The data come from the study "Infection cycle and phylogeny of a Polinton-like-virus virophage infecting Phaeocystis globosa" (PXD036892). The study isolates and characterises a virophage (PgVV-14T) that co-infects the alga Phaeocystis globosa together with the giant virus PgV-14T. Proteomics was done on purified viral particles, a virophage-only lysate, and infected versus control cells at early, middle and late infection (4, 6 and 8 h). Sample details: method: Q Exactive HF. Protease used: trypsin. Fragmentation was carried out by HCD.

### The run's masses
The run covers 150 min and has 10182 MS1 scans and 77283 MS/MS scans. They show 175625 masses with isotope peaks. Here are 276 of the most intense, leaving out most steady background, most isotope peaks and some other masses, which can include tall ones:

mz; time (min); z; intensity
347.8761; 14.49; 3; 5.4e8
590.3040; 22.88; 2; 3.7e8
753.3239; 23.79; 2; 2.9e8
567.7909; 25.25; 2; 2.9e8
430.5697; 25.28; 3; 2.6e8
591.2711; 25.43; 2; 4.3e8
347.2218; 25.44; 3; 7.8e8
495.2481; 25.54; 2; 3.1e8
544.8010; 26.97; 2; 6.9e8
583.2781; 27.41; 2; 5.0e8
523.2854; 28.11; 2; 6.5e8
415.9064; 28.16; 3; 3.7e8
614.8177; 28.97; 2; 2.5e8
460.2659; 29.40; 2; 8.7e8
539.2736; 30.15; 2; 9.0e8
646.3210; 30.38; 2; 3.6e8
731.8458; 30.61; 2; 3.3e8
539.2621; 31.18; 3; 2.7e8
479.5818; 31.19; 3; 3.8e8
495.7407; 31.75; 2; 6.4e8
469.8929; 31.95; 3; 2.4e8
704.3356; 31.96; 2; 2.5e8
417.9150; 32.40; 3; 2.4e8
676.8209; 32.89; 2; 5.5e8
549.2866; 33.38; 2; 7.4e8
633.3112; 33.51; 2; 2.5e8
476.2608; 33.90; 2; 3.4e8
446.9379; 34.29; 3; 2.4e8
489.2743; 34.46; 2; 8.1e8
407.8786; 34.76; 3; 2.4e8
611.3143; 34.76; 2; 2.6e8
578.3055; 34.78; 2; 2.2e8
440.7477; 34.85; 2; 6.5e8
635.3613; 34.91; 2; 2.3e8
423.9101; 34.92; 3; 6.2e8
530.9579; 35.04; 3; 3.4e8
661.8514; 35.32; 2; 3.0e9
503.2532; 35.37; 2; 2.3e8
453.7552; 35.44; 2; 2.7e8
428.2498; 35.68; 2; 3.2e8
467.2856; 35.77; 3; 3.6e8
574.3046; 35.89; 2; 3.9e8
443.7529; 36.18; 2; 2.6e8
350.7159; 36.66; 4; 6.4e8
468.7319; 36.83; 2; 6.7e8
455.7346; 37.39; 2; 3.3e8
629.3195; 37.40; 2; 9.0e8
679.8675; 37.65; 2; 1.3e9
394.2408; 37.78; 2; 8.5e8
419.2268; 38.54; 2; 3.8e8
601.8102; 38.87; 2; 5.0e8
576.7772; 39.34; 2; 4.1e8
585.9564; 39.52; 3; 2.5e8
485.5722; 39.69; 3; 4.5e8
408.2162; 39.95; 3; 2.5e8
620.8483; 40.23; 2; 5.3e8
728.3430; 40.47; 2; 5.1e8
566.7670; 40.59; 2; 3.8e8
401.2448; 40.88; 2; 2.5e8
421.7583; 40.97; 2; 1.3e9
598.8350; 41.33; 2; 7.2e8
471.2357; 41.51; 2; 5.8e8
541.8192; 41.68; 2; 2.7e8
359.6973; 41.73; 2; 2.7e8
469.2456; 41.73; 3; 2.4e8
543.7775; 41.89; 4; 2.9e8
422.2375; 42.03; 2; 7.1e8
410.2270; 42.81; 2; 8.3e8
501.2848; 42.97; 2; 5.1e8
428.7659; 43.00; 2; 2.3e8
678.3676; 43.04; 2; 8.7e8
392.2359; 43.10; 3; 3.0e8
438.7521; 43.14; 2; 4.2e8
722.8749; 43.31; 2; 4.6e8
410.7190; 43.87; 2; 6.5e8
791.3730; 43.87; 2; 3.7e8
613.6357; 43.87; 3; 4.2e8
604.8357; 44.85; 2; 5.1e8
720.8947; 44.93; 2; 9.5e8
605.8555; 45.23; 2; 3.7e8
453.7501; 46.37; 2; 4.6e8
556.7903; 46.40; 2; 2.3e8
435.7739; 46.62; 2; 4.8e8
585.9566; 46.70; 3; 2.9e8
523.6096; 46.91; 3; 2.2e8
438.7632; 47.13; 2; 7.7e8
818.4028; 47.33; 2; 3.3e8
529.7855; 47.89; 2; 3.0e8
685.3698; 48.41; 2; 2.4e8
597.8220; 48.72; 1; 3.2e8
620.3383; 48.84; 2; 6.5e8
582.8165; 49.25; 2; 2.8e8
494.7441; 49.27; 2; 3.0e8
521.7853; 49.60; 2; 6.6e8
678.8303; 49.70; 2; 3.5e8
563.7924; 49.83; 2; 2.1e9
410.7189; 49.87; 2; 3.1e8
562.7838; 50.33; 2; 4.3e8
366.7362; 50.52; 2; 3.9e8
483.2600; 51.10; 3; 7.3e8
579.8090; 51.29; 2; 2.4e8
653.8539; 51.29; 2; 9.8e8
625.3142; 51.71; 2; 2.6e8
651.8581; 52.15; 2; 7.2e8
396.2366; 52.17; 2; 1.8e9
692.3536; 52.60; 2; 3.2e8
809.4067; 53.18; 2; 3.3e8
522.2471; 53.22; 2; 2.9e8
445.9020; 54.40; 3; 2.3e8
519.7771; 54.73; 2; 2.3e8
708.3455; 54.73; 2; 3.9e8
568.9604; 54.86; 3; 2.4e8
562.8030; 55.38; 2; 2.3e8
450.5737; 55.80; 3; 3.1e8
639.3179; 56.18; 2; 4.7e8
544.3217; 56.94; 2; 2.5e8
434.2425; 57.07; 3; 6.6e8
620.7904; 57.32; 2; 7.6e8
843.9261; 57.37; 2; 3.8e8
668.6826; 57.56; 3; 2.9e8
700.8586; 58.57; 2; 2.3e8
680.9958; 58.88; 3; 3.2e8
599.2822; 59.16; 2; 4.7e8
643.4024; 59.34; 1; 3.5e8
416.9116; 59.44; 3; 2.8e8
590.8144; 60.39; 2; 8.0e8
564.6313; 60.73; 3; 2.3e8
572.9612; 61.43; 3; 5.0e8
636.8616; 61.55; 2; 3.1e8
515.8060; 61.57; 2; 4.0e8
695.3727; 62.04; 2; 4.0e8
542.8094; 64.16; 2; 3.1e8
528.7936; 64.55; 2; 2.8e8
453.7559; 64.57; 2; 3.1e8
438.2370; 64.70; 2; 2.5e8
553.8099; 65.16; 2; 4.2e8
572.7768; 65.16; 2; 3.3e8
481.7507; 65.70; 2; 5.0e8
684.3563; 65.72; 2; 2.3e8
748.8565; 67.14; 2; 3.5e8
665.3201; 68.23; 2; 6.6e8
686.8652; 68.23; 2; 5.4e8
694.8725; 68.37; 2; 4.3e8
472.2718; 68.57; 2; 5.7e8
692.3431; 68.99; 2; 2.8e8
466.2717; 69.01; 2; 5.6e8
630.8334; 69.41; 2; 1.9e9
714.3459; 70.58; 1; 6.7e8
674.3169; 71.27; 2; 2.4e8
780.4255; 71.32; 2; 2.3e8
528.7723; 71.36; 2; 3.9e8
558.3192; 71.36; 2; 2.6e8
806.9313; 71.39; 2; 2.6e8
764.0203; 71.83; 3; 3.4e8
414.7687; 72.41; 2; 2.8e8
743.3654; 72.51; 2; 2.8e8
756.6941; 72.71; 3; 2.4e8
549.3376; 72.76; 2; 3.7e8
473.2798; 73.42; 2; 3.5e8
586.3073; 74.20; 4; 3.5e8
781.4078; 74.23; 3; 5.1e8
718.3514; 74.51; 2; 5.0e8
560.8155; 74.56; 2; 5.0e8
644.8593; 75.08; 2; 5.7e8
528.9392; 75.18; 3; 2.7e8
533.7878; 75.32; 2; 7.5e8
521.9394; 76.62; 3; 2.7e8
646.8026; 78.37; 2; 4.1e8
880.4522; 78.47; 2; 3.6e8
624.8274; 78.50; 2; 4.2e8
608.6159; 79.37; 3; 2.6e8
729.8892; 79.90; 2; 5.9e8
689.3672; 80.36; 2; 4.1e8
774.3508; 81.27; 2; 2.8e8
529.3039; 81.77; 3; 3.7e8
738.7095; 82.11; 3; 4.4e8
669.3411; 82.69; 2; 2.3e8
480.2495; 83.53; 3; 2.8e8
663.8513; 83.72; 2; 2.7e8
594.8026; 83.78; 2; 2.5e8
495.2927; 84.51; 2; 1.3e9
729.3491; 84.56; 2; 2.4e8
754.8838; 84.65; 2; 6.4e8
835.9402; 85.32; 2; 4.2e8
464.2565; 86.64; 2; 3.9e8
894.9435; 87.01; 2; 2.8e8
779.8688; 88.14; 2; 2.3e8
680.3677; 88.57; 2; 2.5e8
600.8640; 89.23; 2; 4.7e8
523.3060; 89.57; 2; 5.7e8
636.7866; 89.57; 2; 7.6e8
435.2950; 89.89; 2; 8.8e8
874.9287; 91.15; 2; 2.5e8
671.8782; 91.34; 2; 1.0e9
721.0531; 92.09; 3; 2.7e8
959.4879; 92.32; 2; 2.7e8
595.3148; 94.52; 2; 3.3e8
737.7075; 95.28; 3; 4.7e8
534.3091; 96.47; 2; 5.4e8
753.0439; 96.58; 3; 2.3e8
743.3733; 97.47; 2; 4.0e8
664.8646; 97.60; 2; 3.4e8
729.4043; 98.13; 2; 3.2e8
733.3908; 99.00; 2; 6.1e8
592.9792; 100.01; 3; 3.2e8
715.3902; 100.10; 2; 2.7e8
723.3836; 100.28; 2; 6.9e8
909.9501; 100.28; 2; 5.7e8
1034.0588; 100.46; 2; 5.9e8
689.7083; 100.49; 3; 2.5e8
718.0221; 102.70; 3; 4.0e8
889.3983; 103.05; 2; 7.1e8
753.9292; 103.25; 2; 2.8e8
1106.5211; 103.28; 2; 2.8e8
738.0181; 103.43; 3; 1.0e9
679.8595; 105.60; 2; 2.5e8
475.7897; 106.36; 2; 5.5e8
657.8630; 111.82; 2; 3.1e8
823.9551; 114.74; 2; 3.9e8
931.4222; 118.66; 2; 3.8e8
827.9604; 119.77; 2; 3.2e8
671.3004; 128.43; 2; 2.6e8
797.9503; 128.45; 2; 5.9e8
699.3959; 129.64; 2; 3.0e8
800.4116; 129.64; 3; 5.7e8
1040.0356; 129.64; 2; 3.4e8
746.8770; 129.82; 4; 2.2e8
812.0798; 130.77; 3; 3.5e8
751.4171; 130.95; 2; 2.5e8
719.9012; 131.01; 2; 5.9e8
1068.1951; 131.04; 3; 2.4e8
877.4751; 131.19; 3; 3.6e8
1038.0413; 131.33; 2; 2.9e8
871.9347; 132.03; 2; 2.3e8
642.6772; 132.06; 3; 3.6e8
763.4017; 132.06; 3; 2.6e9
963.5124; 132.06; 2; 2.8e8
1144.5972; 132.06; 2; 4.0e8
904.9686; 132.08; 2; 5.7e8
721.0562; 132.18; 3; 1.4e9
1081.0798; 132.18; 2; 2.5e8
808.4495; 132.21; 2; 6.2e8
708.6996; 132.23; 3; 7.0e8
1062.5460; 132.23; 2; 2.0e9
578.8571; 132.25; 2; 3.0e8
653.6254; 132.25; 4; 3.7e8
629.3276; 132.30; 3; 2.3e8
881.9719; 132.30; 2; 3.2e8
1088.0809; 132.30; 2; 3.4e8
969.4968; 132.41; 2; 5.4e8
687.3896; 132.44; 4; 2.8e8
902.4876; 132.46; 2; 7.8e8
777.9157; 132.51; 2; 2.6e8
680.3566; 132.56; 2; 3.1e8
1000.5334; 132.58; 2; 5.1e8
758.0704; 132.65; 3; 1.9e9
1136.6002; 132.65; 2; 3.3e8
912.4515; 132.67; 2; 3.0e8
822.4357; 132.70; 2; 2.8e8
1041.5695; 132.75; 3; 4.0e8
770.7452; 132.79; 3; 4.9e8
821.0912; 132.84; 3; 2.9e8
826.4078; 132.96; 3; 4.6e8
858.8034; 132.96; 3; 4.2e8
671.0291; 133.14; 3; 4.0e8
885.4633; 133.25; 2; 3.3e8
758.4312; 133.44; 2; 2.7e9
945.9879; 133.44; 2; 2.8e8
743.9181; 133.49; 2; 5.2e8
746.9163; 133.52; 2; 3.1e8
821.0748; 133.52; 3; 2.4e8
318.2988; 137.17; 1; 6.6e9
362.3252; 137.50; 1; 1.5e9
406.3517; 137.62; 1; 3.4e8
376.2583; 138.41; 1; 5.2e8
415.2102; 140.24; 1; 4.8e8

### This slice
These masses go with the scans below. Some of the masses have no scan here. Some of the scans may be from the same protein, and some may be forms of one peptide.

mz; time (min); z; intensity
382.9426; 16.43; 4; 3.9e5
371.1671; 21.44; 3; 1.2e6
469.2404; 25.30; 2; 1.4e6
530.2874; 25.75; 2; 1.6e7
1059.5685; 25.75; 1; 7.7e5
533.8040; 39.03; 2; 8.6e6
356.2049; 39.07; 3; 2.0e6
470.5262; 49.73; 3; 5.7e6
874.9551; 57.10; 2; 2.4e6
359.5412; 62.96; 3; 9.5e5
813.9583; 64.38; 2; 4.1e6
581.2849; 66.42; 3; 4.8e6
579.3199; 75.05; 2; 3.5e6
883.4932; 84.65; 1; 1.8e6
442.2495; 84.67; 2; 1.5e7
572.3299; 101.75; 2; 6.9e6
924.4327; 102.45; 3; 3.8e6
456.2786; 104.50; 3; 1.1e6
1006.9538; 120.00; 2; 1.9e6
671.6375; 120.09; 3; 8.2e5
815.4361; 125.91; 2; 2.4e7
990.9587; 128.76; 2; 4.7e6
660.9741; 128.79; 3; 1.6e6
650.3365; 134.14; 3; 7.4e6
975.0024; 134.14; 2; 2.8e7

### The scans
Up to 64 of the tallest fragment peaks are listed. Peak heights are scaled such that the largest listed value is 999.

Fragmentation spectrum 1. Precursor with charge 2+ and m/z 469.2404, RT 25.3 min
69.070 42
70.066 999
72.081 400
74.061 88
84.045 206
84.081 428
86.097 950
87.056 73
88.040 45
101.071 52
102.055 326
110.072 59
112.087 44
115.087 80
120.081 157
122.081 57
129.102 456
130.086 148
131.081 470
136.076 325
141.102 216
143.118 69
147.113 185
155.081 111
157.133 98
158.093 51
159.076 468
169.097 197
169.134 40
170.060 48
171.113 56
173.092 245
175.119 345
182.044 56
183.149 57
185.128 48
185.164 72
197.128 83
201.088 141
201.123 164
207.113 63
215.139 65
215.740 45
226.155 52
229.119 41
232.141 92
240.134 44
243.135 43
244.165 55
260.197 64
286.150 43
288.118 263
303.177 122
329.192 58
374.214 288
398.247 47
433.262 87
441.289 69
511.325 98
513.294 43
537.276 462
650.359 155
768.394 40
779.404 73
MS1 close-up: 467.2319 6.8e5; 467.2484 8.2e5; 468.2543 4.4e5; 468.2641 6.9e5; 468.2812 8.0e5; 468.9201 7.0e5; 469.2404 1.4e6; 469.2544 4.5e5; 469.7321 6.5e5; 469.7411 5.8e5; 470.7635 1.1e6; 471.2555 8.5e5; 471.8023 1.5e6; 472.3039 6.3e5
Assignments:
175.119 → y1
232.141 → y2
303.177 → y3
374.214 → y4
537.276 → y5
650.359 → y6
779.404 → y7
159.076 → b2
288.118 → b3
158.093 → y1-NH3
286.150 → y3-NH3
131.081 → a2
84.045 → E-H2O immonium
86.097 → L/I immonium
102.055 → E immonium
112.087 → R-NH3 immonium
136.076 → Y immonium
Candidates:
- SAELYAAGR | confident
From: NADH dehydrogenase [ubiquinone] 1 alpha subcomplex subunit 8 (PANT1444_LOCUS5050, A0A7S0HH60, Phaeocystis antarctica)

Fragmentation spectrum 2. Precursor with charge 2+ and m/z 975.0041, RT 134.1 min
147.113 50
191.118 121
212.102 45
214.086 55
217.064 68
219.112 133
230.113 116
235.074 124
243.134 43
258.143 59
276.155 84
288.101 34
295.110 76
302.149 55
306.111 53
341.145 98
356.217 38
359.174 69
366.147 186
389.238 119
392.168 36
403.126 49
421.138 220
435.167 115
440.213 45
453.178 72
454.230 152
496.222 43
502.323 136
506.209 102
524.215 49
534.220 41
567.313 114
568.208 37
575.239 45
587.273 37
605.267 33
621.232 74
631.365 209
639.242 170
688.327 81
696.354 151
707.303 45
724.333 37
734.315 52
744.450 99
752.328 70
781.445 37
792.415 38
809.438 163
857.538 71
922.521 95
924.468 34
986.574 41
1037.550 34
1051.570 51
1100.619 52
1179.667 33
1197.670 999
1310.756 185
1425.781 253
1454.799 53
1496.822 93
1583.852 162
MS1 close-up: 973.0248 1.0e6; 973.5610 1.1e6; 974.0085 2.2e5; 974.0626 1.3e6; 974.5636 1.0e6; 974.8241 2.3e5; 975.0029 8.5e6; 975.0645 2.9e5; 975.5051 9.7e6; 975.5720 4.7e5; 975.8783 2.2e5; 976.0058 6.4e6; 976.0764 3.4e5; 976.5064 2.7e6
Assignments:
147.113 → y1
276.155 → y2
389.238 → y3
502.323 → y4
631.365 → y5
744.450 → y6
857.538 → y7
986.574 → y8
1100.619 → y9
1197.670 → y10
1310.756 → y11
1425.781 → y12
1496.822 → y13
1583.852 → y14
219.112 → b2
366.147 → b3
453.178 → b4
524.215 → b5
639.242 → b6
752.328 → b7
258.143 → y2-H2O
1179.667 → y10-H2O
302.149 → b3-CH4SO
435.167 → b4-H2O
506.209 → b5-H2O
621.232 → b6-H2O
688.327 → b7-CH4SO
734.315 → b7-H2O
191.118 → a2
496.222 → a5
724.333 → a7
212.102 → int PN
217.064 → int M[Oxidation]S-H2O
235.074 → int M[Oxidation]S
243.134 → int EL
288.101 → int M[Oxidation]SA-H2O
295.110 → int FM[Oxidation]
306.111 → int M[Oxidation]SA
341.145 → int PNE
356.217 → int ELI
421.138 → int M[Oxidation]SAD
440.213 → int DLPN
454.230 → int LPNE
567.313 → int PNELI
696.354 → int PNELIE
Candidates:
- AFM[Oxidation]SADLPNELIELLEK | confident
From: Clathrin heavy chain (PANT1444_LOCUS15705, A0A7S0HVD5, Phaeocystis antarctica)

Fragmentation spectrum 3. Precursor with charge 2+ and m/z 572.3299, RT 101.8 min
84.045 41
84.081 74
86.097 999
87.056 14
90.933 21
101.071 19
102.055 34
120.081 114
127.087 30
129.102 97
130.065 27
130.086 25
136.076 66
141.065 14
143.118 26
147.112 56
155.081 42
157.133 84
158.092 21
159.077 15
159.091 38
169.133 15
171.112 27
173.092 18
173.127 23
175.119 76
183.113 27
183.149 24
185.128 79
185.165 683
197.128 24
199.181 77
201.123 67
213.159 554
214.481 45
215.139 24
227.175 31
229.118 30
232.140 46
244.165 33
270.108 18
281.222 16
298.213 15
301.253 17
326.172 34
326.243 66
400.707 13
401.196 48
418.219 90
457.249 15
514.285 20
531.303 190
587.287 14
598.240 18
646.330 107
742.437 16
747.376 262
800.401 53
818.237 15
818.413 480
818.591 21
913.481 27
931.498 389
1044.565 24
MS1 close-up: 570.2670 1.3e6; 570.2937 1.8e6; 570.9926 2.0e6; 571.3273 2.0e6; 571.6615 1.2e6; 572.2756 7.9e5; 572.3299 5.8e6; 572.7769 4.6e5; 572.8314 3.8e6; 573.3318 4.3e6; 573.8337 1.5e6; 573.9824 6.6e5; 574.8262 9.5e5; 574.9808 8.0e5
Assignments:
175.119 → y1
232.140 → y2
418.219 → y3
531.303 → y4
646.330 → y5
747.376 → y6
818.413 → y7
931.498 → y8
213.159 → b2
326.243 → b3
158.092 → y1-NH3
401.196 → y3-NH3
800.401 → y7-H2O
400.707 → y7-H2O²⁺
913.481 → y8-H2O
457.249 → y8-H2O²⁺
185.165 → a2
155.081 → int AT-H2O
157.133 → int IA-CO
173.092 → int AT
185.128 → int IA
199.181 → int LI-CO
201.123 → int DI-CO
227.175 → int LI
229.118 → int DI
298.213 → int LIA
86.097 → L/I immonium
159.091 → W immonium
Candidates:
- VLIATDIWGR | confident
From: RNA helicase (PANT1444_LOCUS2706, A0A7S0E1Y7, Phaeocystis antarctica)

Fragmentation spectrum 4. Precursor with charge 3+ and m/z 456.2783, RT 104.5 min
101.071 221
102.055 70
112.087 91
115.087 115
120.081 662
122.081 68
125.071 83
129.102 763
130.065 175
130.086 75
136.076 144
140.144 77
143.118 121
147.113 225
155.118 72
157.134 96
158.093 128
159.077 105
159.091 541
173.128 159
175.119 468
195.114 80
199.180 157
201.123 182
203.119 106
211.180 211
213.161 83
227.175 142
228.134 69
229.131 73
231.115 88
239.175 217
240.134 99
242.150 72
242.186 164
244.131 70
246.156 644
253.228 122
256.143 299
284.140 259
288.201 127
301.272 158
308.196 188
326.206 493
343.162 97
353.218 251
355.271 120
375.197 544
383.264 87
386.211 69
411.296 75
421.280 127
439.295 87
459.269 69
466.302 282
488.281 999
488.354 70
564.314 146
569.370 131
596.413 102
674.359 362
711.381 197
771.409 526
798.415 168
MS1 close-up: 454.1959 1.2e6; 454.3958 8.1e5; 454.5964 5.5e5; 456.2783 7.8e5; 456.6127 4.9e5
Assignments:
175.119 → y1
246.156 → y2
375.197 → y3
488.281 → y4
674.359 → y5
771.409 → y6
386.211 → y6²⁺
242.186 → b2
355.271 → b3
596.413 → b5
158.093 → y1-NH3
229.131 → y2-NH3
101.071 → Q immonium
102.055 → E immonium
112.087 → R-NH3 immonium
159.091 → W immonium
Candidates:
- LKLLQPWLEAR | confident
From: Clathrin heavy chain (PANT1444_LOCUS15705, A0A7S0HVD5, Phaeocystis antarctica)

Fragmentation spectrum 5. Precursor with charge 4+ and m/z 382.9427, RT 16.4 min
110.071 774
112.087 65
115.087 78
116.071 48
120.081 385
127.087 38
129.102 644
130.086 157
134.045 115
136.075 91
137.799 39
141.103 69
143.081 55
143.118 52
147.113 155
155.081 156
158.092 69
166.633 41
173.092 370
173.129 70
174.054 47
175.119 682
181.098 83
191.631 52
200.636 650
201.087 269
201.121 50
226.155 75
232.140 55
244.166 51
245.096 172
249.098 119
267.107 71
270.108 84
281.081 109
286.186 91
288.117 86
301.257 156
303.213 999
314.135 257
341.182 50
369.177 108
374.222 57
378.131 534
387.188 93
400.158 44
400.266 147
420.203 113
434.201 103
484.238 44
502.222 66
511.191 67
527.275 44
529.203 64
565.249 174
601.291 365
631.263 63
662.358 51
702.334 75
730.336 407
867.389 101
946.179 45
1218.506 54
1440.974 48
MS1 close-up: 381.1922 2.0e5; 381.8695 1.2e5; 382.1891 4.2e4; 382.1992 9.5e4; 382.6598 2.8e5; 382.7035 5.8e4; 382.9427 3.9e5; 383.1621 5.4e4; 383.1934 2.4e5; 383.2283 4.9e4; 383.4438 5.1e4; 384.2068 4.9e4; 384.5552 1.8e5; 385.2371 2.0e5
Assignments:
175.119 → y1
303.213 → y2
400.266 → y3
200.636 → y3²⁺
662.358 → y5
201.121 → b2
601.291 → b5
730.336 → b6
867.389 → b7
434.201 → b7²⁺
565.249 → b9²⁺
158.092 → y1-NH3
286.186 → y2-NH3
173.129 → a2
226.155 → int PK
249.098 → int EH-H2O
267.107 → int EH
341.182 → int DPK
400.158 → int HFD
502.222 → int TRED
529.203 → int DEHF
110.071 → H immonium
112.087 → R-NH3 immonium
120.081 → F immonium
Candidates:
- VTREDEHFDPKR | confident
From: Clathrin heavy chain (PANT1444_LOCUS15705, A0A7S0HVD5, Phaeocystis antarctica)

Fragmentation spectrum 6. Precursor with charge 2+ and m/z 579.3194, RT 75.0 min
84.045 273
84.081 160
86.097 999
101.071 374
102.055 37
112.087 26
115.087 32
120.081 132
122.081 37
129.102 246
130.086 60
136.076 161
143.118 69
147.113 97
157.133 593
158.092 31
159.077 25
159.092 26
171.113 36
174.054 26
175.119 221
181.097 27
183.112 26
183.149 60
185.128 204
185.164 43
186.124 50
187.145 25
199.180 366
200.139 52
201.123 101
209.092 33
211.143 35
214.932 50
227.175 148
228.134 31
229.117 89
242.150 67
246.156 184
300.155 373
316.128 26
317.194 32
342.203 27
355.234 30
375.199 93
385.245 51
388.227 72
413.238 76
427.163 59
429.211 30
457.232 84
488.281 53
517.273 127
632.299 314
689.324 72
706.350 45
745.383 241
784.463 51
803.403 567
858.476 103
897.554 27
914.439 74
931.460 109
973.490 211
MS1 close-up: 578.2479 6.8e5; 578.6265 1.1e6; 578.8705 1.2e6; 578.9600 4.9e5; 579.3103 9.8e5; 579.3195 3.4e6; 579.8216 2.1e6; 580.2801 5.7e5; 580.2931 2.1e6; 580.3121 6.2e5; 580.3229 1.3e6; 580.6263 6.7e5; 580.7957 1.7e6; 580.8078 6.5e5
Against scan 4, the neutral mass is about 209.19 Da lighter. Shared peaks include that scan's y1, y2, y3 and y4.
Assignments:
175.119 → y1
246.156 → y2
375.199 → y3
488.281 → y4
706.350 → y5
803.403 → y6
931.460 → y7
227.175 → b2
355.234 → b3
158.092 → y1-NH3
689.324 → y5-NH3
914.439 → y7-NH3
457.232 → y7-H2O²⁺
199.180 → a2
429.211 → int PW[Dioxidation]L
84.045 → E-H2O immonium
86.097 → L/I immonium
101.071 → Q immonium
102.055 → E immonium
112.087 → R-NH3 immonium
159.092 → W immonium
Candidates:
- LLQPW[Dioxidation]LEAR | fairly confident
From: Clathrin heavy chain (PANT1444_LOCUS15705, A0A7S0HVD5, Phaeocystis antarctica)

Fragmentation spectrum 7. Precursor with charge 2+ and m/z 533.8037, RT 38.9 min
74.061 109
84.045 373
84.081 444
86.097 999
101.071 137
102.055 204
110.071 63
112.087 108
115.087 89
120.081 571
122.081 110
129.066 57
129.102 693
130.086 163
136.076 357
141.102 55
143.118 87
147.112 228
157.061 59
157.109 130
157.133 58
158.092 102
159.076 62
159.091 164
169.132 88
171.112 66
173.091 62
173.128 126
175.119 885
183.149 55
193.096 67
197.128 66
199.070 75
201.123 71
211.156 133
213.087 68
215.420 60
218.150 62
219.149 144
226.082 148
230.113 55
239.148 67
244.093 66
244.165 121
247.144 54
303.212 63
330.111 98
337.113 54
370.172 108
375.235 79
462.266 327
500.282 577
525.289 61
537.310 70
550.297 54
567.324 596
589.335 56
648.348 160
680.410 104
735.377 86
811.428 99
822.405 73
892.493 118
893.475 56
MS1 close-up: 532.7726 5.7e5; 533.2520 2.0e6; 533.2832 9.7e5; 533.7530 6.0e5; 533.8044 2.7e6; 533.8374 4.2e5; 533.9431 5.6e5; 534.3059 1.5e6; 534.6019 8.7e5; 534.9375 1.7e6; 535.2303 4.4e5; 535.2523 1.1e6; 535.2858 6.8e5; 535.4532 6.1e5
Assignments:
175.119 → y1
500.282 → y4
811.428 → y7
567.324 → b5
680.410 → b6
892.493 → b8
157.109 → y1-H2O
158.092 → y1-NH3
370.172 → y3-NH3
893.475 → y8-NH3
239.148 → b2-NH3
550.297 → b5-NH3
525.289 → prec-NH3²⁺
86.097 → L/I immonium
112.087 → R-NH3 immonium
Candidates:
- RVPVDLPDR | confident
From: AAA+ ATPase domain-containing protein (PANT1444_LOCUS8051, A0A7S0HLB4, Phaeocystis antarctica)

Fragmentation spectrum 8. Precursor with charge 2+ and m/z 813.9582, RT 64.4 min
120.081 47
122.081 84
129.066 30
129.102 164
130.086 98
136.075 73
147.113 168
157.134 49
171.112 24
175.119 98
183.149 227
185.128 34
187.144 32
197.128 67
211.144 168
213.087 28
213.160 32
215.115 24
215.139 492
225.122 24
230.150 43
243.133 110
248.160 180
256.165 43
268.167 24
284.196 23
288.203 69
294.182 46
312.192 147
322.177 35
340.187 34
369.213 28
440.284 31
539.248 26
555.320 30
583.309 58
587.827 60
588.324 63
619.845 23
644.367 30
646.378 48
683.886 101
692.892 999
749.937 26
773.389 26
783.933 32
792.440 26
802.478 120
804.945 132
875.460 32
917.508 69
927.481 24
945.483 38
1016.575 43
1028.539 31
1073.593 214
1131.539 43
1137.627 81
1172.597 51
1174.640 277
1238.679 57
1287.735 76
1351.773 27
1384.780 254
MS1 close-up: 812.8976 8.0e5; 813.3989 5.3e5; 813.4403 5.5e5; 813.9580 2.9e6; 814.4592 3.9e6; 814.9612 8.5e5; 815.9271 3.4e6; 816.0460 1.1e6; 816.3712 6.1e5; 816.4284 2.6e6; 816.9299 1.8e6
Assignments:
147.113 → y1
248.160 → y2
646.378 → y6
802.478 → y7
917.508 → y8
1016.575 → y9
1073.593 → y10
1174.640 → y11
587.827 → y11²⁺
1287.735 → y12
644.367 → y12²⁺
1384.780 → y13
692.892 → y13²⁺
243.133 → b2
340.187 → b3
129.102 → y1-H2O
130.086 → y1-NH3
230.150 → y2-H2O
683.886 → y13-H2O²⁺
225.122 → b2-H2O
322.177 → b3-H2O
215.139 → a2
312.192 → a3
804.945 → prec-H2O²⁺
183.149 → int IP-CO
211.144 → int IP
369.213 → int PLTG
583.309 → int PLTGVD
588.324 → y11²⁺+i
Candidates:
- EIPLTGVDRPTSLTK | confident
From: Photosystem I assembly protein Ycf4 (ycf4, R9ZU18, Phaeocystis globosa)

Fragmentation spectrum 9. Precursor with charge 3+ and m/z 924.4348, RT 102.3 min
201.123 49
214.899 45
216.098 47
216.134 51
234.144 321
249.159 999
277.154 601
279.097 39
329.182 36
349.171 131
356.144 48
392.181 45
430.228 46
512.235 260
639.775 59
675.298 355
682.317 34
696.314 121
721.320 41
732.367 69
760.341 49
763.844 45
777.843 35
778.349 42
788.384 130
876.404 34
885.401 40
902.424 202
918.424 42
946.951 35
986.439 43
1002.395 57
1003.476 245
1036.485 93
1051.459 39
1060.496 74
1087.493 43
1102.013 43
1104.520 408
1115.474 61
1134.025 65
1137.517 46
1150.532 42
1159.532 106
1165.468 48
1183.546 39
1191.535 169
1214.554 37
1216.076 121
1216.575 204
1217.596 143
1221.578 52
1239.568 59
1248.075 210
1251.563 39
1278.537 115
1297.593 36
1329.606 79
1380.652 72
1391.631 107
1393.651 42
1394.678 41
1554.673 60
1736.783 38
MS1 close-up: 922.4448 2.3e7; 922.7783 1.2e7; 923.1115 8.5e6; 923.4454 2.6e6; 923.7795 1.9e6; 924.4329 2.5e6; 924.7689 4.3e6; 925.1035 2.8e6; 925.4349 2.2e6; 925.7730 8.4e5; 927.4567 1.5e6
Assignments:
234.144 → y2
349.171 → y3
512.235 → y4
675.298 → y5
788.384 → y6
902.424 → y7
1003.476 → y8
1104.520 → y9
1217.596 → y10
1380.652 → y11
1060.496 → y17²⁺
1134.025 → y18²⁺
1191.535 → y19²⁺
1248.075 → y20²⁺
1329.606 → y21²⁺
277.154 → b2
1036.485 → b8
1391.631 → b11
696.314 → b11²⁺
1554.673 → b12
777.843 → b12²⁺
216.134 → y2-H2O
885.401 → y7-NH3
986.439 → y8-NH3
1087.493 → y9-NH3
682.317 → y11-NH3²⁺
1102.013 → y18-CH4SO²⁺
1159.532 → y19-CH4SO²⁺
1216.076 → y20-CH4SO²⁺
1239.568 → y20-NH3²⁺
876.404 → b14-NH3²⁺
249.159 → a2
918.424 → prec-H2O³⁺
216.098 → int TN
279.097 → int YD
329.182 → int TNI
356.144 → int PEE
392.181 → int YID
430.228 → int LTTN
778.349 → b12²⁺+i
1216.575 → y20-CH4SO²⁺+i
Candidates:
- IYIDM[Oxidation]NNRPEEYLTTNIYYDSK | confident
From: Clathrin heavy chain (PANT1444_LOCUS15705, A0A7S0HVD5, Phaeocystis antarctica)

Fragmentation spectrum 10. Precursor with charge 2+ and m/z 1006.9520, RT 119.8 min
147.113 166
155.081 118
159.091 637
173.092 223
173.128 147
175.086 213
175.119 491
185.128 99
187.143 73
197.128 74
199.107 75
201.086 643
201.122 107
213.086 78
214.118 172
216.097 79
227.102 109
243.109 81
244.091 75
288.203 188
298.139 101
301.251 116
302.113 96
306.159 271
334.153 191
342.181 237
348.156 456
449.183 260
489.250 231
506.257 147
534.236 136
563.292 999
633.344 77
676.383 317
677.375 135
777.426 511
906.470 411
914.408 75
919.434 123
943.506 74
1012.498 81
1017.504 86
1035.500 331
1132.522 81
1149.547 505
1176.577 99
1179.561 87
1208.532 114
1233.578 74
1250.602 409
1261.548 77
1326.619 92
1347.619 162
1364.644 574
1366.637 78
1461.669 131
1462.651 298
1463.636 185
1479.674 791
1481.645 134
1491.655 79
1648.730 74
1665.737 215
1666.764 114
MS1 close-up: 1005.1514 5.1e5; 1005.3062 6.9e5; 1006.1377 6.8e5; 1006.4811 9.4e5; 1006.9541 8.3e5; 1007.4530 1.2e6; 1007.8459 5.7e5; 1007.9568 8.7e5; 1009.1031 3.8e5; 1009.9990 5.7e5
Assignments:
175.119 → y1
288.203 → y2
563.292 → y4
676.383 → y5
777.426 → y6
906.470 → y7
1035.500 → y8
1149.547 → y9
1250.602 → y10
1364.644 → y11
1479.674 → y12
1665.737 → y13
201.086 → b2
348.156 → b3
534.236 → b4
489.250 → y3-NH3
1017.504 → y8-H2O
1132.522 → y9-NH3
1233.578 → y10-NH3
1347.619 → y11-NH3
1461.669 → y12-H2O
1462.651 → y12-NH3
1648.730 → y13-NH3
173.092 → a2
216.097 → int NT
244.091 → int NE
302.113 → int WD
306.159 → int FW-CO
334.153 → int FW
449.183 → int FWD
159.091 → W immonium
Candidates:
- AEFWDNTNEETIGW[Dioxidation]LR | fairly confident
From: Chloroplast light harvesting protein (PANT1444_LOCUS19398, A0A7S0I1R4, Phaeocystis antarctica)

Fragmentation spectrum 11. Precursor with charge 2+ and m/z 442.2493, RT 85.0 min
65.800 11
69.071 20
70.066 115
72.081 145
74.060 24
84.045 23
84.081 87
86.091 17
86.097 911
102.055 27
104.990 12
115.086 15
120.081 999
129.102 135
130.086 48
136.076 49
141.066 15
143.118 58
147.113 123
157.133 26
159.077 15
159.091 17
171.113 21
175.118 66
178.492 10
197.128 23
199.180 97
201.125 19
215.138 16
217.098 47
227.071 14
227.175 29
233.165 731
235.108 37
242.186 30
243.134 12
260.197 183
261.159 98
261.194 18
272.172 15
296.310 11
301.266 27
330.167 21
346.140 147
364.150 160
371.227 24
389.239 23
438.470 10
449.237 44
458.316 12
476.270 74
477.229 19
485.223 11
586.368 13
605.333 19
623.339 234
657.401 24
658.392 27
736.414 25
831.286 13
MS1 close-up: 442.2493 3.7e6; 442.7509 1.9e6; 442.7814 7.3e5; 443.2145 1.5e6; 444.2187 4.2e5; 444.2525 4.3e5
Assignments:
147.113 → y1
260.197 → y2
389.239 → y3
476.270 → y4
623.339 → y5
261.159 → b2
129.102 → y1-H2O
130.086 → y1-NH3
242.186 → y2-H2O
371.227 → y3-H2O
605.333 → y5-H2O
233.165 → a2
215.138 → int EI-CO
217.098 → int FS-H2O
235.108 → int FS
243.134 → int EI
330.167 → int SEI
346.140 → int FSE-H2O
364.150 → int FSE
84.045 → E-H2O immonium
84.081 → K-NH3 immonium
86.097 → L/I immonium
102.055 → E immonium
120.081 → F immonium
Candidates:
- FIFSEIK | confident
From: Photosystem I assembly protein Ycf4 (ycf4, R9ZU18, Phaeocystis globosa)

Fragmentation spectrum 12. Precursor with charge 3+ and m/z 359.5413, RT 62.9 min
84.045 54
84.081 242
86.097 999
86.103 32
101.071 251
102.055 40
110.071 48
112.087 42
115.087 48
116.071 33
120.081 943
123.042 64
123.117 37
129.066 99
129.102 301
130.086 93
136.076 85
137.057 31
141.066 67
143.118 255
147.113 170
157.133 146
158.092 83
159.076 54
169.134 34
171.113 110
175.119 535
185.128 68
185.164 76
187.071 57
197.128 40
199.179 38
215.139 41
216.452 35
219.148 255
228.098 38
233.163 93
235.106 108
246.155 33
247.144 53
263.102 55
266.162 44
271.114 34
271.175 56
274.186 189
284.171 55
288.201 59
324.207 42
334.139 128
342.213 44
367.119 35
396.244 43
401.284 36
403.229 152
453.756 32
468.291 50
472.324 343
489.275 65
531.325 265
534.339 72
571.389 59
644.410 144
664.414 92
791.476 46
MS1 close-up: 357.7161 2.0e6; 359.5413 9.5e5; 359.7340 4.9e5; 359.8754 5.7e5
Assignments:
175.119 → y1
274.186 → y2
403.229 → y3
531.325 → y4
644.410 → y5
791.476 → y6
396.244 → y6²⁺
453.756 → y7²⁺
489.275 → y8²⁺
171.113 → b2
158.092 → y1-NH3
143.118 → a2
159.076 → int AD-CO
187.071 → int AD
235.106 → int DF-CO
263.102 → int DF
334.139 → int ADF
84.045 → E-H2O immonium
84.081 → K-NH3 immonium
86.097 → L/I immonium
102.055 → E immonium
112.087 → R-NH3 immonium
120.081 → F immonium
Candidates:
- VADFLKEVR | confident
From: Clathrin heavy chain (PANT1444_LOCUS15705, A0A7S0HVD5, Phaeocystis antarctica)

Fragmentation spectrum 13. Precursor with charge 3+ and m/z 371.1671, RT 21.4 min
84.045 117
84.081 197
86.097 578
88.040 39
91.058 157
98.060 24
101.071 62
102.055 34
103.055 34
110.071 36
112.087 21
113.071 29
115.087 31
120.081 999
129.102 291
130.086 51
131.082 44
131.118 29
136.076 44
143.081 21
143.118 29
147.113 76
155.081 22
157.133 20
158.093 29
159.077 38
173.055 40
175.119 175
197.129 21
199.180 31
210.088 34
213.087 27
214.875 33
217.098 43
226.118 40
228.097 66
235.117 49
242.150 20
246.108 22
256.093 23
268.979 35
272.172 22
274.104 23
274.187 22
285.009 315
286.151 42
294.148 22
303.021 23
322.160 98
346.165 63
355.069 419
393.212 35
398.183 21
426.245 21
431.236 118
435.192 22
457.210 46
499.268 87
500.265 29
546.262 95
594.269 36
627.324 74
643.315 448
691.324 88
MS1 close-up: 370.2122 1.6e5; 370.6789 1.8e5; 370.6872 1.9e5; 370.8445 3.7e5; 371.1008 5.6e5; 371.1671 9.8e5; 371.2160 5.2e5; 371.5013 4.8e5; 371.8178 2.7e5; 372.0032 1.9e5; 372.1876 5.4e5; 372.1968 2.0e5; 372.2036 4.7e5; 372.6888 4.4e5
Assignments:
147.113 → y1
294.148 → y2
457.210 → y3
594.269 → y4
691.324 → y5
346.165 → y5²⁺
129.102 → y1-H2O
130.086 → y1-NH3
393.212 → y3-CH4SO
627.324 → y5-CH4SO
256.093 → int DGT-H2O
274.104 → int DGT
398.183 → int PHY
84.081 → K-NH3 immonium
88.040 → D immonium
110.071 → H immonium
120.081 → F immonium
136.076 → Y immonium
Candidates:
- FDGTPHYM[Oxidation]K | confident
From: Chloroplast light harvesting protein (PANT1444_LOCUS19398, A0A7S0I1R4, Phaeocystis antarctica)

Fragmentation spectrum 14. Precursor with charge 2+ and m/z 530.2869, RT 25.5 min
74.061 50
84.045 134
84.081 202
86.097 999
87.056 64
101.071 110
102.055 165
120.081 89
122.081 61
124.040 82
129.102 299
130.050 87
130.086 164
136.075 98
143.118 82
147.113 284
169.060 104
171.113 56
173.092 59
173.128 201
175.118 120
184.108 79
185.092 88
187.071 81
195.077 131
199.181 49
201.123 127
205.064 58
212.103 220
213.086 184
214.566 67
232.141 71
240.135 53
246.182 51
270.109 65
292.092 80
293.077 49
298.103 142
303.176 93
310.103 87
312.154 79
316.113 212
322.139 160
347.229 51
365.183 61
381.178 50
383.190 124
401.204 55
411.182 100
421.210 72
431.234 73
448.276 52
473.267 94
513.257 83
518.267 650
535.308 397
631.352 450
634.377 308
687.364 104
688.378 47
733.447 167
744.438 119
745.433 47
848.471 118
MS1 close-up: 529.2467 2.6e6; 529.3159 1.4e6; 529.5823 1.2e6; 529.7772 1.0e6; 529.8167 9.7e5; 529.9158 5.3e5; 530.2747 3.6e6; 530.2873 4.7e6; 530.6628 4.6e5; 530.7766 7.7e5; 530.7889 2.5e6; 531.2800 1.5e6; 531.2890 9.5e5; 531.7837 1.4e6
Assignments:
147.113 → y1
246.182 → y2
347.229 → y3
448.276 → y4
535.308 → y5
634.377 → y6
733.447 → y7
848.471 → y8
473.267 → y9²⁺
212.103 → b2
129.102 → y1-H2O
130.086 → y1-NH3
195.077 → b2-NH3
310.103 → b3-NH3
87.056 → a1
184.108 → a2
312.154 → int PDV
401.204 → int DVVS
74.061 → T immonium
84.081 → K-NH3 immonium
Candidates:
- NPDVVSTTVK | confident
From: Clathrin heavy chain (PANT1444_LOCUS15705, A0A7S0HVD5, Phaeocystis antarctica)
Probable second peptide in the scan: EGEIISQAGR, charge 2, m/z 530.27; its peaks: y1 175.118, b2 187.071, y2 232.141, y3 303.176, b3 316.113, y4 431.234, y5 518.267, y6 631.352, y7 744.438

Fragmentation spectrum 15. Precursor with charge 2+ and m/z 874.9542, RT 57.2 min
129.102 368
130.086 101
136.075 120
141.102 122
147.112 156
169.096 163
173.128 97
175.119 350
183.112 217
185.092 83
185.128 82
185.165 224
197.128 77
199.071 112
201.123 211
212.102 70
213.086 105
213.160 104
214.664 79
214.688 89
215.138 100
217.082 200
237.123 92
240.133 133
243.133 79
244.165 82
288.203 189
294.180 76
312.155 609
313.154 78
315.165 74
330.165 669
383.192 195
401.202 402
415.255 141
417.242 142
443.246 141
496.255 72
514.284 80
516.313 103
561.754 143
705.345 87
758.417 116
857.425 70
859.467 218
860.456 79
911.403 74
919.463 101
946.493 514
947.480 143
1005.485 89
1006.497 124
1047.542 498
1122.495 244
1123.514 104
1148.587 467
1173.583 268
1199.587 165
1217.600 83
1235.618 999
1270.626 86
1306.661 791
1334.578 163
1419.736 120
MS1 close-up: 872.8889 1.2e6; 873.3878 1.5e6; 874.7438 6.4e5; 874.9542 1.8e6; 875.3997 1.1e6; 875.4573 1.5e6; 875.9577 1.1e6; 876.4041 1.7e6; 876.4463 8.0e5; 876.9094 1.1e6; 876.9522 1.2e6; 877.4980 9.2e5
Assignments:
175.119 → y1
288.203 → y2
417.242 → y3
516.313 → y4
758.417 → y6
859.467 → y7
946.493 → y8
1047.542 → y9
1148.587 → y10
1235.618 → y11
1306.661 → y12
1419.736 → y13
201.123 → b2
330.165 → b3
443.246 → b4
514.284 → b5
1217.600 → y11-H2O
183.112 → b2-H2O
312.155 → b3-H2O
173.128 → a2
415.255 → a4
185.128 → int IA
199.071 → int SE-H2O
215.138 → int EI-CO
217.082 → int SE
243.133 → int EI
401.202 → int SEIA
Candidates:
- ISEIASTTSTNQVELR | confident
From: Uncharacterized protein (PANT1444_LOCUS10810, A0A7S0EMQ4, Phaeocystis antarctica)

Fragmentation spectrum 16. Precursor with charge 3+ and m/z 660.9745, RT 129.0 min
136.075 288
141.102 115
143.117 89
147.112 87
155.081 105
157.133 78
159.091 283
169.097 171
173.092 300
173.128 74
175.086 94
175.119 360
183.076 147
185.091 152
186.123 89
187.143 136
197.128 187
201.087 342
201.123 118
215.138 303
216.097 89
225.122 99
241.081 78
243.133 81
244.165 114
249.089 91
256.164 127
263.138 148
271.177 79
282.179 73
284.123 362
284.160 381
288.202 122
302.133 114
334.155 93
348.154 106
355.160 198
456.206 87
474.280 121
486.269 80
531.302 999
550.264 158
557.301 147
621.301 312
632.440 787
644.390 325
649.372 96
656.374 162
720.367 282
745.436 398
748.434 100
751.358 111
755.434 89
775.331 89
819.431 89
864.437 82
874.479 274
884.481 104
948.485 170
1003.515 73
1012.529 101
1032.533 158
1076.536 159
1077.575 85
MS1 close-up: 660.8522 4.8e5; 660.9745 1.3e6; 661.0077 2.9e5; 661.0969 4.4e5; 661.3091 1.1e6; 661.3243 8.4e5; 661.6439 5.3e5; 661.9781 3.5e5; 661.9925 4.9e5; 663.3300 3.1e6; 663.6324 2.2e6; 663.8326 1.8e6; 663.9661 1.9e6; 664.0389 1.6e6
Relative to scan 10, this peptide measures about 31.99 Da lighter. Shared peaks include that scan's b2, b3, y1 and y2. Moved by the same mass: scan 10's y4 to 531.302, y5 to 644.390, y6 to 745.436, y7 to 874.479, y8 to 1003.515.
Assignments:
175.119 → y1
288.202 → y2
474.280 → y3
531.302 → y4
644.390 → y5
745.436 → y6
874.479 → y7
1003.515 → y8
201.087 → b2
348.154 → b3
271.177 → y2-NH3
183.076 → b2-H2O
173.092 → a2
159.091 → W immonium
Candidates:
- AEFWDNTNEETIGWLR | confident
From: Chloroplast light harvesting protein (PANT1444_LOCUS19398, A0A7S0I1R4, Phaeocystis antarctica)

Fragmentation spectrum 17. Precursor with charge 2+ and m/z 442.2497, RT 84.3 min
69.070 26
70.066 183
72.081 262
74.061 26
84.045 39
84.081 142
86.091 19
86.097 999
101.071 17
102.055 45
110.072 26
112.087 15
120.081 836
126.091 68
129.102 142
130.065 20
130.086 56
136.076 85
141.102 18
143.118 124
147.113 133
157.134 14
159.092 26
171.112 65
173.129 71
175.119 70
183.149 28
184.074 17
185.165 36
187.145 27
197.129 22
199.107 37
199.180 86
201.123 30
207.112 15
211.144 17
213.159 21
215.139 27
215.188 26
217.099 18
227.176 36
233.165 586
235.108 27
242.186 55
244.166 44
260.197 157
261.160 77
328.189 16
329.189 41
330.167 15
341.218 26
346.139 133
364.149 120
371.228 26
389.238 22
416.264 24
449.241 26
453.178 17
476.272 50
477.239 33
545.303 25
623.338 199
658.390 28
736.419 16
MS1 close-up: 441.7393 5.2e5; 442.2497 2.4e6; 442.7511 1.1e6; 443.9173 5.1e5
Same precursor as scan 11. The peaks in common include scan 11's b2, y1, y2, y3, y4 and y5.
Assignments:
147.113 → y1
260.197 → y2
389.238 → y3
476.272 → y4
623.338 → y5
736.419 → y6
261.160 → b2
129.102 → y1-H2O
130.086 → y1-NH3
242.186 → y2-H2O
371.228 → y3-H2O
233.165 → a2
207.112 → int FS-CO
217.099 → int FS-H2O
235.108 → int FS
330.167 → int SEI
346.139 → int FSE-H2O
364.149 → int FSE
84.045 → E-H2O immonium
84.081 → K-NH3 immonium
86.097 → L/I immonium
102.055 → E immonium
120.081 → F immonium
Candidates:
- FIFSEIK | confident
From: Photosystem I assembly protein Ycf4 (ycf4, R9ZU18, Phaeocystis globosa)

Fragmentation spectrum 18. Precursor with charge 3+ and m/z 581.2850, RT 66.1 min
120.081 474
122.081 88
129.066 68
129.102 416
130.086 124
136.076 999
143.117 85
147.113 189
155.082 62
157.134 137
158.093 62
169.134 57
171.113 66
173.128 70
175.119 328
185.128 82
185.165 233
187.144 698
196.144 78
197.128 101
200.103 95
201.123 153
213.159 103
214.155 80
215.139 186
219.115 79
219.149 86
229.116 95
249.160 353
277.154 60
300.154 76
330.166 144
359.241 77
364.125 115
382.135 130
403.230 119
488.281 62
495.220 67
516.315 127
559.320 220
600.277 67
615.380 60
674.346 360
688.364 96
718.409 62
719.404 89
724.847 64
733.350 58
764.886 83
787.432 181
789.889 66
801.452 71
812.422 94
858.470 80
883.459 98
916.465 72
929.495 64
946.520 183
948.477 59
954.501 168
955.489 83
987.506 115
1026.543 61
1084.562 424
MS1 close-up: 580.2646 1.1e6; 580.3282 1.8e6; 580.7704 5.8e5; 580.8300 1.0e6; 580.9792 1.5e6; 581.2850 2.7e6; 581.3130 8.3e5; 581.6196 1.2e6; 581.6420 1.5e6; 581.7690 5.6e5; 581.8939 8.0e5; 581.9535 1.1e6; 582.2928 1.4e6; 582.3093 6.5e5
Assignments:
175.119 → y1
403.230 → y3
516.315 → y4
615.380 → y5
987.506 → y9
1084.562 → y10
733.350 → y13²⁺
789.889 → y14²⁺
277.154 → b2
158.093 → y1-NH3
249.160 → a2
364.125 → int EDH-H2O
382.135 → int EDH
495.220 → int LEDH
136.076 → Y immonium
Candidates:
- YLEDHPGGEEVLLDR | confident
From: Cytochrome b5 heme-binding domain-containing protein (PANT1444_LOCUS17291, A0A7S0HW72, Phaeocystis antarctica)

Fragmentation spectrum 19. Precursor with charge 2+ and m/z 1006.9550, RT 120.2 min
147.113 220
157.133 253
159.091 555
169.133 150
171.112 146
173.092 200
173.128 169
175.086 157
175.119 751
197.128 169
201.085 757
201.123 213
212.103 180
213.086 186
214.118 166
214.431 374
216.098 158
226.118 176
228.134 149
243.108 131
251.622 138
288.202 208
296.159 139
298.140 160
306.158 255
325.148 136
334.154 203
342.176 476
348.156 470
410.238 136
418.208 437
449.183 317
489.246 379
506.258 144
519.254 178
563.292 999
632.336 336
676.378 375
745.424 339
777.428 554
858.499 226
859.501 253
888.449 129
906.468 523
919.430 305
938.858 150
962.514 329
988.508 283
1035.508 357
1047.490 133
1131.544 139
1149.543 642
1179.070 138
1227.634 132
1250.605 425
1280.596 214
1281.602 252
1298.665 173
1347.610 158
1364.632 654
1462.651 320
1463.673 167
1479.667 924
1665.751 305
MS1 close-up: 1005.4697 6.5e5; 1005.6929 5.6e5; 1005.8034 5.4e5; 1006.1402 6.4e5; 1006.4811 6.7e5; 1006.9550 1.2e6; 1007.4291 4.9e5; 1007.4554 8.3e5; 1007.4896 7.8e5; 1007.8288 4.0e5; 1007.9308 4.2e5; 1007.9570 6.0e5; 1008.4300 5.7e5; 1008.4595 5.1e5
Same precursor as scan 10 and at about the same time. Shared peaks include scan 10's y6, y7, y8, y9, y10, y11, y12 and y13.
Assignments:
175.119 → y1
288.202 → y2
563.292 → y4
676.378 → y5
777.428 → y6
906.468 → y7
1035.508 → y8
1149.543 → y9
1250.605 → y10
1364.632 → y11
1479.667 → y12
1665.751 → y13
201.085 → b2
348.156 → b3
489.246 → y3-NH3
888.449 → y7-H2O
1131.544 → y9-H2O
1347.610 → y11-NH3
1462.651 → y12-NH3
173.092 → a2
171.112 → int IG
216.098 → int NT
306.158 → int FW-CO
334.154 → int FW
449.183 → int FWD
159.091 → W immonium
Candidates:
- AEFWDNTNEETIGW[Dioxidation]LR | fairly confident
From: Chloroplast light harvesting protein (PANT1444_LOCUS19398, A0A7S0I1R4, Phaeocystis antarctica)

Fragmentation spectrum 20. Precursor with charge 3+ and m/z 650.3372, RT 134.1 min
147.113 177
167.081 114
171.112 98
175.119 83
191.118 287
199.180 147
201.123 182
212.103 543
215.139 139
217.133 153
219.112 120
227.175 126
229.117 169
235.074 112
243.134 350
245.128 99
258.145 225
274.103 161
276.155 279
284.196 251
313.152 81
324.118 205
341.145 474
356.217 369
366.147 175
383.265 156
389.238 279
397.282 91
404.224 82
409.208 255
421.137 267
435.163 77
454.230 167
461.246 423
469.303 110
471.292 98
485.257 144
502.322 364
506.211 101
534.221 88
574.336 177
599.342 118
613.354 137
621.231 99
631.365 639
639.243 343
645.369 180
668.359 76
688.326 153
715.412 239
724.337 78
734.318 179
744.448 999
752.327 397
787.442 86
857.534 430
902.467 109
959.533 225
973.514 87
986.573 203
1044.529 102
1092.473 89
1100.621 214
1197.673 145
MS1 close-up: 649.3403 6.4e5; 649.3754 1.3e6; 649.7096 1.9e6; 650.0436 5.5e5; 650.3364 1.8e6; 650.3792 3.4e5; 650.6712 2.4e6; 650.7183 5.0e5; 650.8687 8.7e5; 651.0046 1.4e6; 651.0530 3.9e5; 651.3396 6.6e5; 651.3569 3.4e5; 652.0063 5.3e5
The same neutral mass as scan 2, at another charge and at about the same time. The peaks in common include scan 2's y3, y4, y5, y6, y7, y8, y9 and y10.
Assignments:
147.113 → y1
276.155 → y2
389.238 → y3
502.322 → y4
631.365 → y5
744.448 → y6
857.534 → y7
986.573 → y8
1100.621 → y9
1197.673 → y10
599.342 → y10²⁺
219.112 → b2
366.147 → b3
639.243 → b6
752.327 → b7
1092.473 → b10
258.145 → y2-H2O
613.354 → y5-H2O
506.211 → b5-H2O
621.231 → b6-H2O
688.326 → b7-CH4SO
734.318 → b7-H2O
191.118 → a2
199.180 → int LI-CO
201.123 → int DL-CO
212.103 → int PN
215.139 → int EL-CO
227.175 → int LI
229.117 → int DL
235.074 → int M[Oxidation]S
243.134 → int EL
274.103 → int SAD
341.145 → int PNE
356.217 → int ELI
421.137 → int M[Oxidation]SAD
454.230 → int LPNE
469.303 → int LIEL
485.257 → int ELIE
Candidates:
- AFM[Oxidation]SADLPNELIELLEK | confident
From: Clathrin heavy chain (PANT1444_LOCUS15705, A0A7S0HVD5, Phaeocystis antarctica)

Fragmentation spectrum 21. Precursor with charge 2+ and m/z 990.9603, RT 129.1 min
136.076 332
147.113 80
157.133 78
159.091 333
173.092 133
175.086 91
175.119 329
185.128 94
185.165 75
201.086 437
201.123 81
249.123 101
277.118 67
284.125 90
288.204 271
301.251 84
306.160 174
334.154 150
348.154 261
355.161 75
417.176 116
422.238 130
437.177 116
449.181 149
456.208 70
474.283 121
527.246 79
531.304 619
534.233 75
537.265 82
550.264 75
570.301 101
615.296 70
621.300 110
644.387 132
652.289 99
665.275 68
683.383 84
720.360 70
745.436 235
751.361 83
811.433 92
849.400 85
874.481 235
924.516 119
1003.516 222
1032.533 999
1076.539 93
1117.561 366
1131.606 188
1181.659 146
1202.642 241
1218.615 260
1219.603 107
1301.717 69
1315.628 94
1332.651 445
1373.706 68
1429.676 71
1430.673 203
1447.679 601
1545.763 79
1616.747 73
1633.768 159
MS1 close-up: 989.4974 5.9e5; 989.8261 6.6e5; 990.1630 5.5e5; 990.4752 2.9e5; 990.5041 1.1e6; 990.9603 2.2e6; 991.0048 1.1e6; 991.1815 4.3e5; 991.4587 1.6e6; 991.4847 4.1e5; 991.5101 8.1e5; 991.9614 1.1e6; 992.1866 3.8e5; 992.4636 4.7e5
Same neutral mass as scan 16, in a different charge state and at about the same time. Recurring here: that scan's y1, y2, y3, y4, y5, y6, y7 and y8.
Assignments:
175.119 → y1
288.204 → y2
474.283 → y3
531.304 → y4
644.387 → y5
745.436 → y6
874.481 → y7
1003.516 → y8
1117.561 → y9
1218.615 → y10
1332.651 → y11
1447.679 → y12
1633.768 → y13
201.086 → b2
348.154 → b3
534.233 → b4
1315.628 → y11-NH3
1429.676 → y12-H2O
1616.747 → y13-NH3
173.092 → a2
249.123 → int EF-CO
277.118 → int EF
306.160 → int FW-CO
334.154 → int FW
449.181 → int FWD
159.091 → W immonium
Candidates:
- AEFWDNTNEETIGWLR | confident
From: Chloroplast light harvesting protein (PANT1444_LOCUS19398, A0A7S0I1R4, Phaeocystis antarctica)

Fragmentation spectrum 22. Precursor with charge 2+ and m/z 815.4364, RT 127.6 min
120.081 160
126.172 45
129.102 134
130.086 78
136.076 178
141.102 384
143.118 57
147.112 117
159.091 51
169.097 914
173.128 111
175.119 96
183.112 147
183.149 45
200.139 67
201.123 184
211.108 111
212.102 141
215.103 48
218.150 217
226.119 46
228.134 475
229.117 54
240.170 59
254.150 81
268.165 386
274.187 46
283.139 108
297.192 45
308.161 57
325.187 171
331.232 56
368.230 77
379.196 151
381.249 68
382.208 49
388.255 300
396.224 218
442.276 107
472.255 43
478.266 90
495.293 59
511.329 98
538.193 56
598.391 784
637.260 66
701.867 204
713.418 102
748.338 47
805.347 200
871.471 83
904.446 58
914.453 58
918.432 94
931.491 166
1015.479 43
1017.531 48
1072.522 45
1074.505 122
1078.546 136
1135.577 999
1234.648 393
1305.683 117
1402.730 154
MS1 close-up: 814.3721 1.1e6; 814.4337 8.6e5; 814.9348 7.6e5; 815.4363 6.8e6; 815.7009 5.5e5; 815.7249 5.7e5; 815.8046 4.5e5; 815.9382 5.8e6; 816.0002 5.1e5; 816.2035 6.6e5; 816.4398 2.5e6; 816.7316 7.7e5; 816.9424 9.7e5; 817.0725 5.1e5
Assignments:
147.112 → y1
1078.546 → y9
1135.577 → y10
1234.648 → y11
1305.683 → y12
1402.730 → y13
701.867 → y13²⁺
228.134 → b2
325.187 → b3
396.224 → b4
495.293 → b5
129.102 → y1-H2O
130.086 → y1-NH3
211.108 → b2-NH3
308.161 → b3-NH3
379.196 → b4-NH3
478.266 → b5-NH3
200.139 → a2
297.192 → a3
368.230 → a4
268.165 → int PAV
283.139 → int NPA
381.249 → int PIGL
382.208 → int NPAV
136.076 → Y immonium
159.091 → W immonium
Candidates:
- LNPAVGYWDPIGLSK | fairly confident
From: Chloroplast light harvesting protein (PANT1444_LOCUS19398, A0A7S0I1R4, Phaeocystis antarctica)

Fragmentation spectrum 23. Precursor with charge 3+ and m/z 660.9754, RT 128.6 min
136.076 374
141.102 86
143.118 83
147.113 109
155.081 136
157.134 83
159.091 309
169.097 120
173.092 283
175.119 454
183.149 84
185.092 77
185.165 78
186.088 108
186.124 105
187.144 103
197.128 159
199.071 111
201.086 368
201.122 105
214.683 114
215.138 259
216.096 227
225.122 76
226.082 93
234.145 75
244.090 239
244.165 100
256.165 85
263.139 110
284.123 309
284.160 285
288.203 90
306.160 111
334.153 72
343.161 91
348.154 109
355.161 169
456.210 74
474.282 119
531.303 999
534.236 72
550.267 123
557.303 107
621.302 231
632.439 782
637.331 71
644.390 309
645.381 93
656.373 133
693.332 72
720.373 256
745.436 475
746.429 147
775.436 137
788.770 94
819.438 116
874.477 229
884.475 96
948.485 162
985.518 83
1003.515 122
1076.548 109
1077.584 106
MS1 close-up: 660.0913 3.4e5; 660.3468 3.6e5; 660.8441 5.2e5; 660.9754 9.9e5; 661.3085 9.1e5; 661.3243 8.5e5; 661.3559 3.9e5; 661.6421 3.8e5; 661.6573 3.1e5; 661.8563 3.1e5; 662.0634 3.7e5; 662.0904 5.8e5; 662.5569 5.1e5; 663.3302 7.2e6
The same neutral mass as scan 21, at another charge and at about the same time. Shared peaks include scan 21's y1, y2, y3, y4, y5, y6, y7 and y8.
Assignments:
175.119 → y1
288.203 → y2
474.282 → y3
531.303 → y4
644.390 → y5
745.436 → y6
874.477 → y7
1003.515 → y8
201.086 → b2
348.154 → b3
534.236 → b4
985.518 → y8-H2O
173.092 → a2
159.091 → W immonium
Candidates:
- AEFWDNTNEETIGWLR | confident
From: Chloroplast light harvesting protein (PANT1444_LOCUS19398, A0A7S0I1R4, Phaeocystis antarctica)

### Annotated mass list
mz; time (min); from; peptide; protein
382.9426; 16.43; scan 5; VTREDEHFDPKR; Clathrin heavy chain (A0A7S0HVD5)
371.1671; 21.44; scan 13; FDGTPHYM[Oxidation]K; Chloroplast light harvesting protein (A0A7S0I1R4)
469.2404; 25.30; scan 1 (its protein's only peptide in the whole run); SAELYAAGR; NADH dehydrogenase [ubiquinone] 1 alpha subcomplex subunit 8 (A0A7S0HH60) (rests on one peptide)
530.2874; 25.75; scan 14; NPDVVSTTVK; Clathrin heavy chain (A0A7S0HVD5)
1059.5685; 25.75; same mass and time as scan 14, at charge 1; NPDVVSTTVK; Clathrin heavy chain (A0A7S0HVD5)
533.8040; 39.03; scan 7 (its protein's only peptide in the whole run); RVPVDLPDR; AAA+ ATPase domain-containing protein (A0A7S0HLB4) (rests on one peptide)
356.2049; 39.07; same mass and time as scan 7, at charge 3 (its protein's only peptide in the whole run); RVPVDLPDR; AAA+ ATPase domain-containing protein (A0A7S0HLB4) (rests on one peptide)
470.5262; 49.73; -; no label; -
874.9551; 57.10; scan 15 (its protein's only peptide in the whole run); ISEIASTTSTNQVELR; Uncharacterized protein (A0A7S0EMQ4) (rests on one peptide)
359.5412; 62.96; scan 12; VADFLKEVR; Clathrin heavy chain (A0A7S0HVD5)
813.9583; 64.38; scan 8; EIPLTGVDRPTSLTK; ycf4
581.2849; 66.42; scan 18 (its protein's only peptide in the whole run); YLEDHPGGEEVLLDR; Cytochrome b5 heme-binding domain-containing protein (A0A7S0HW72) (rests on one peptide)
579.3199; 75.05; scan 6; LLQPW[Dioxidation]LEAR; Clathrin heavy chain (A0A7S0HVD5)
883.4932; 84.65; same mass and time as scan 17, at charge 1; FIFSEIK; ycf4
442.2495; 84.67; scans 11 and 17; FIFSEIK; ycf4
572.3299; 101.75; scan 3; VLIATDIWGR; RNA helicase (A0A7S0E1Y7)
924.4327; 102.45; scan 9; IYIDM[Oxidation]NNRPEEYLTTNIYYDSK; Clathrin heavy chain (A0A7S0HVD5)
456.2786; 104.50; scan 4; LKLLQPWLEAR; Clathrin heavy chain (A0A7S0HVD5)
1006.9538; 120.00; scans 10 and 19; AEFWDNTNEETIGW[Dioxidation]LR; Chloroplast light harvesting protein (A0A7S0I1R4)
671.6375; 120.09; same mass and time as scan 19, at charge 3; AEFWDNTNEETIGW[Dioxidation]LR; Chloroplast light harvesting protein (A0A7S0I1R4)
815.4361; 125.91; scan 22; LNPAVGYWDPIGLSK; Chloroplast light harvesting protein (A0A7S0I1R4)
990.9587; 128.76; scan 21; AEFWDNTNEETIGWLR; Chloroplast light harvesting protein (A0A7S0I1R4)
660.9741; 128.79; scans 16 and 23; AEFWDNTNEETIGWLR; Chloroplast light harvesting protein (A0A7S0I1R4)
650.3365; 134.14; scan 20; AFM[Oxidation]SADLPNELIELLEK; Clathrin heavy chain (A0A7S0HVD5)
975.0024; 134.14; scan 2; AFM[Oxidation]SADLPNELIELLEK; Clathrin heavy chain (A0A7S0HVD5)

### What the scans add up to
- Scans 2, 4, 5, 6, 9, 12, 14 and 20: 7 peptides of Clathrin heavy chain (PANT1444_LOCUS15705, A0A7S0HVD5, Phaeocystis antarctica). These scans cover residues 66-86, 174-184, 201-222 and 307-333 of its 342 residues.
- Scans 8, 11 and 17: 2 peptides of Photosystem I assembly protein Ycf4 (ycf4, R9ZU18, Phaeocystis globosa). These scans cover residues 118-124 and 149-163 of its 182 residues.
- Scans 10, 13, 16, 19, 21, 22 and 23: 3 peptides of Chloroplast light harvesting protein (PANT1444_LOCUS19398, A0A7S0I1R4, Phaeocystis antarctica). These scans cover residues 43-73 and 142-150 of its 209 residues.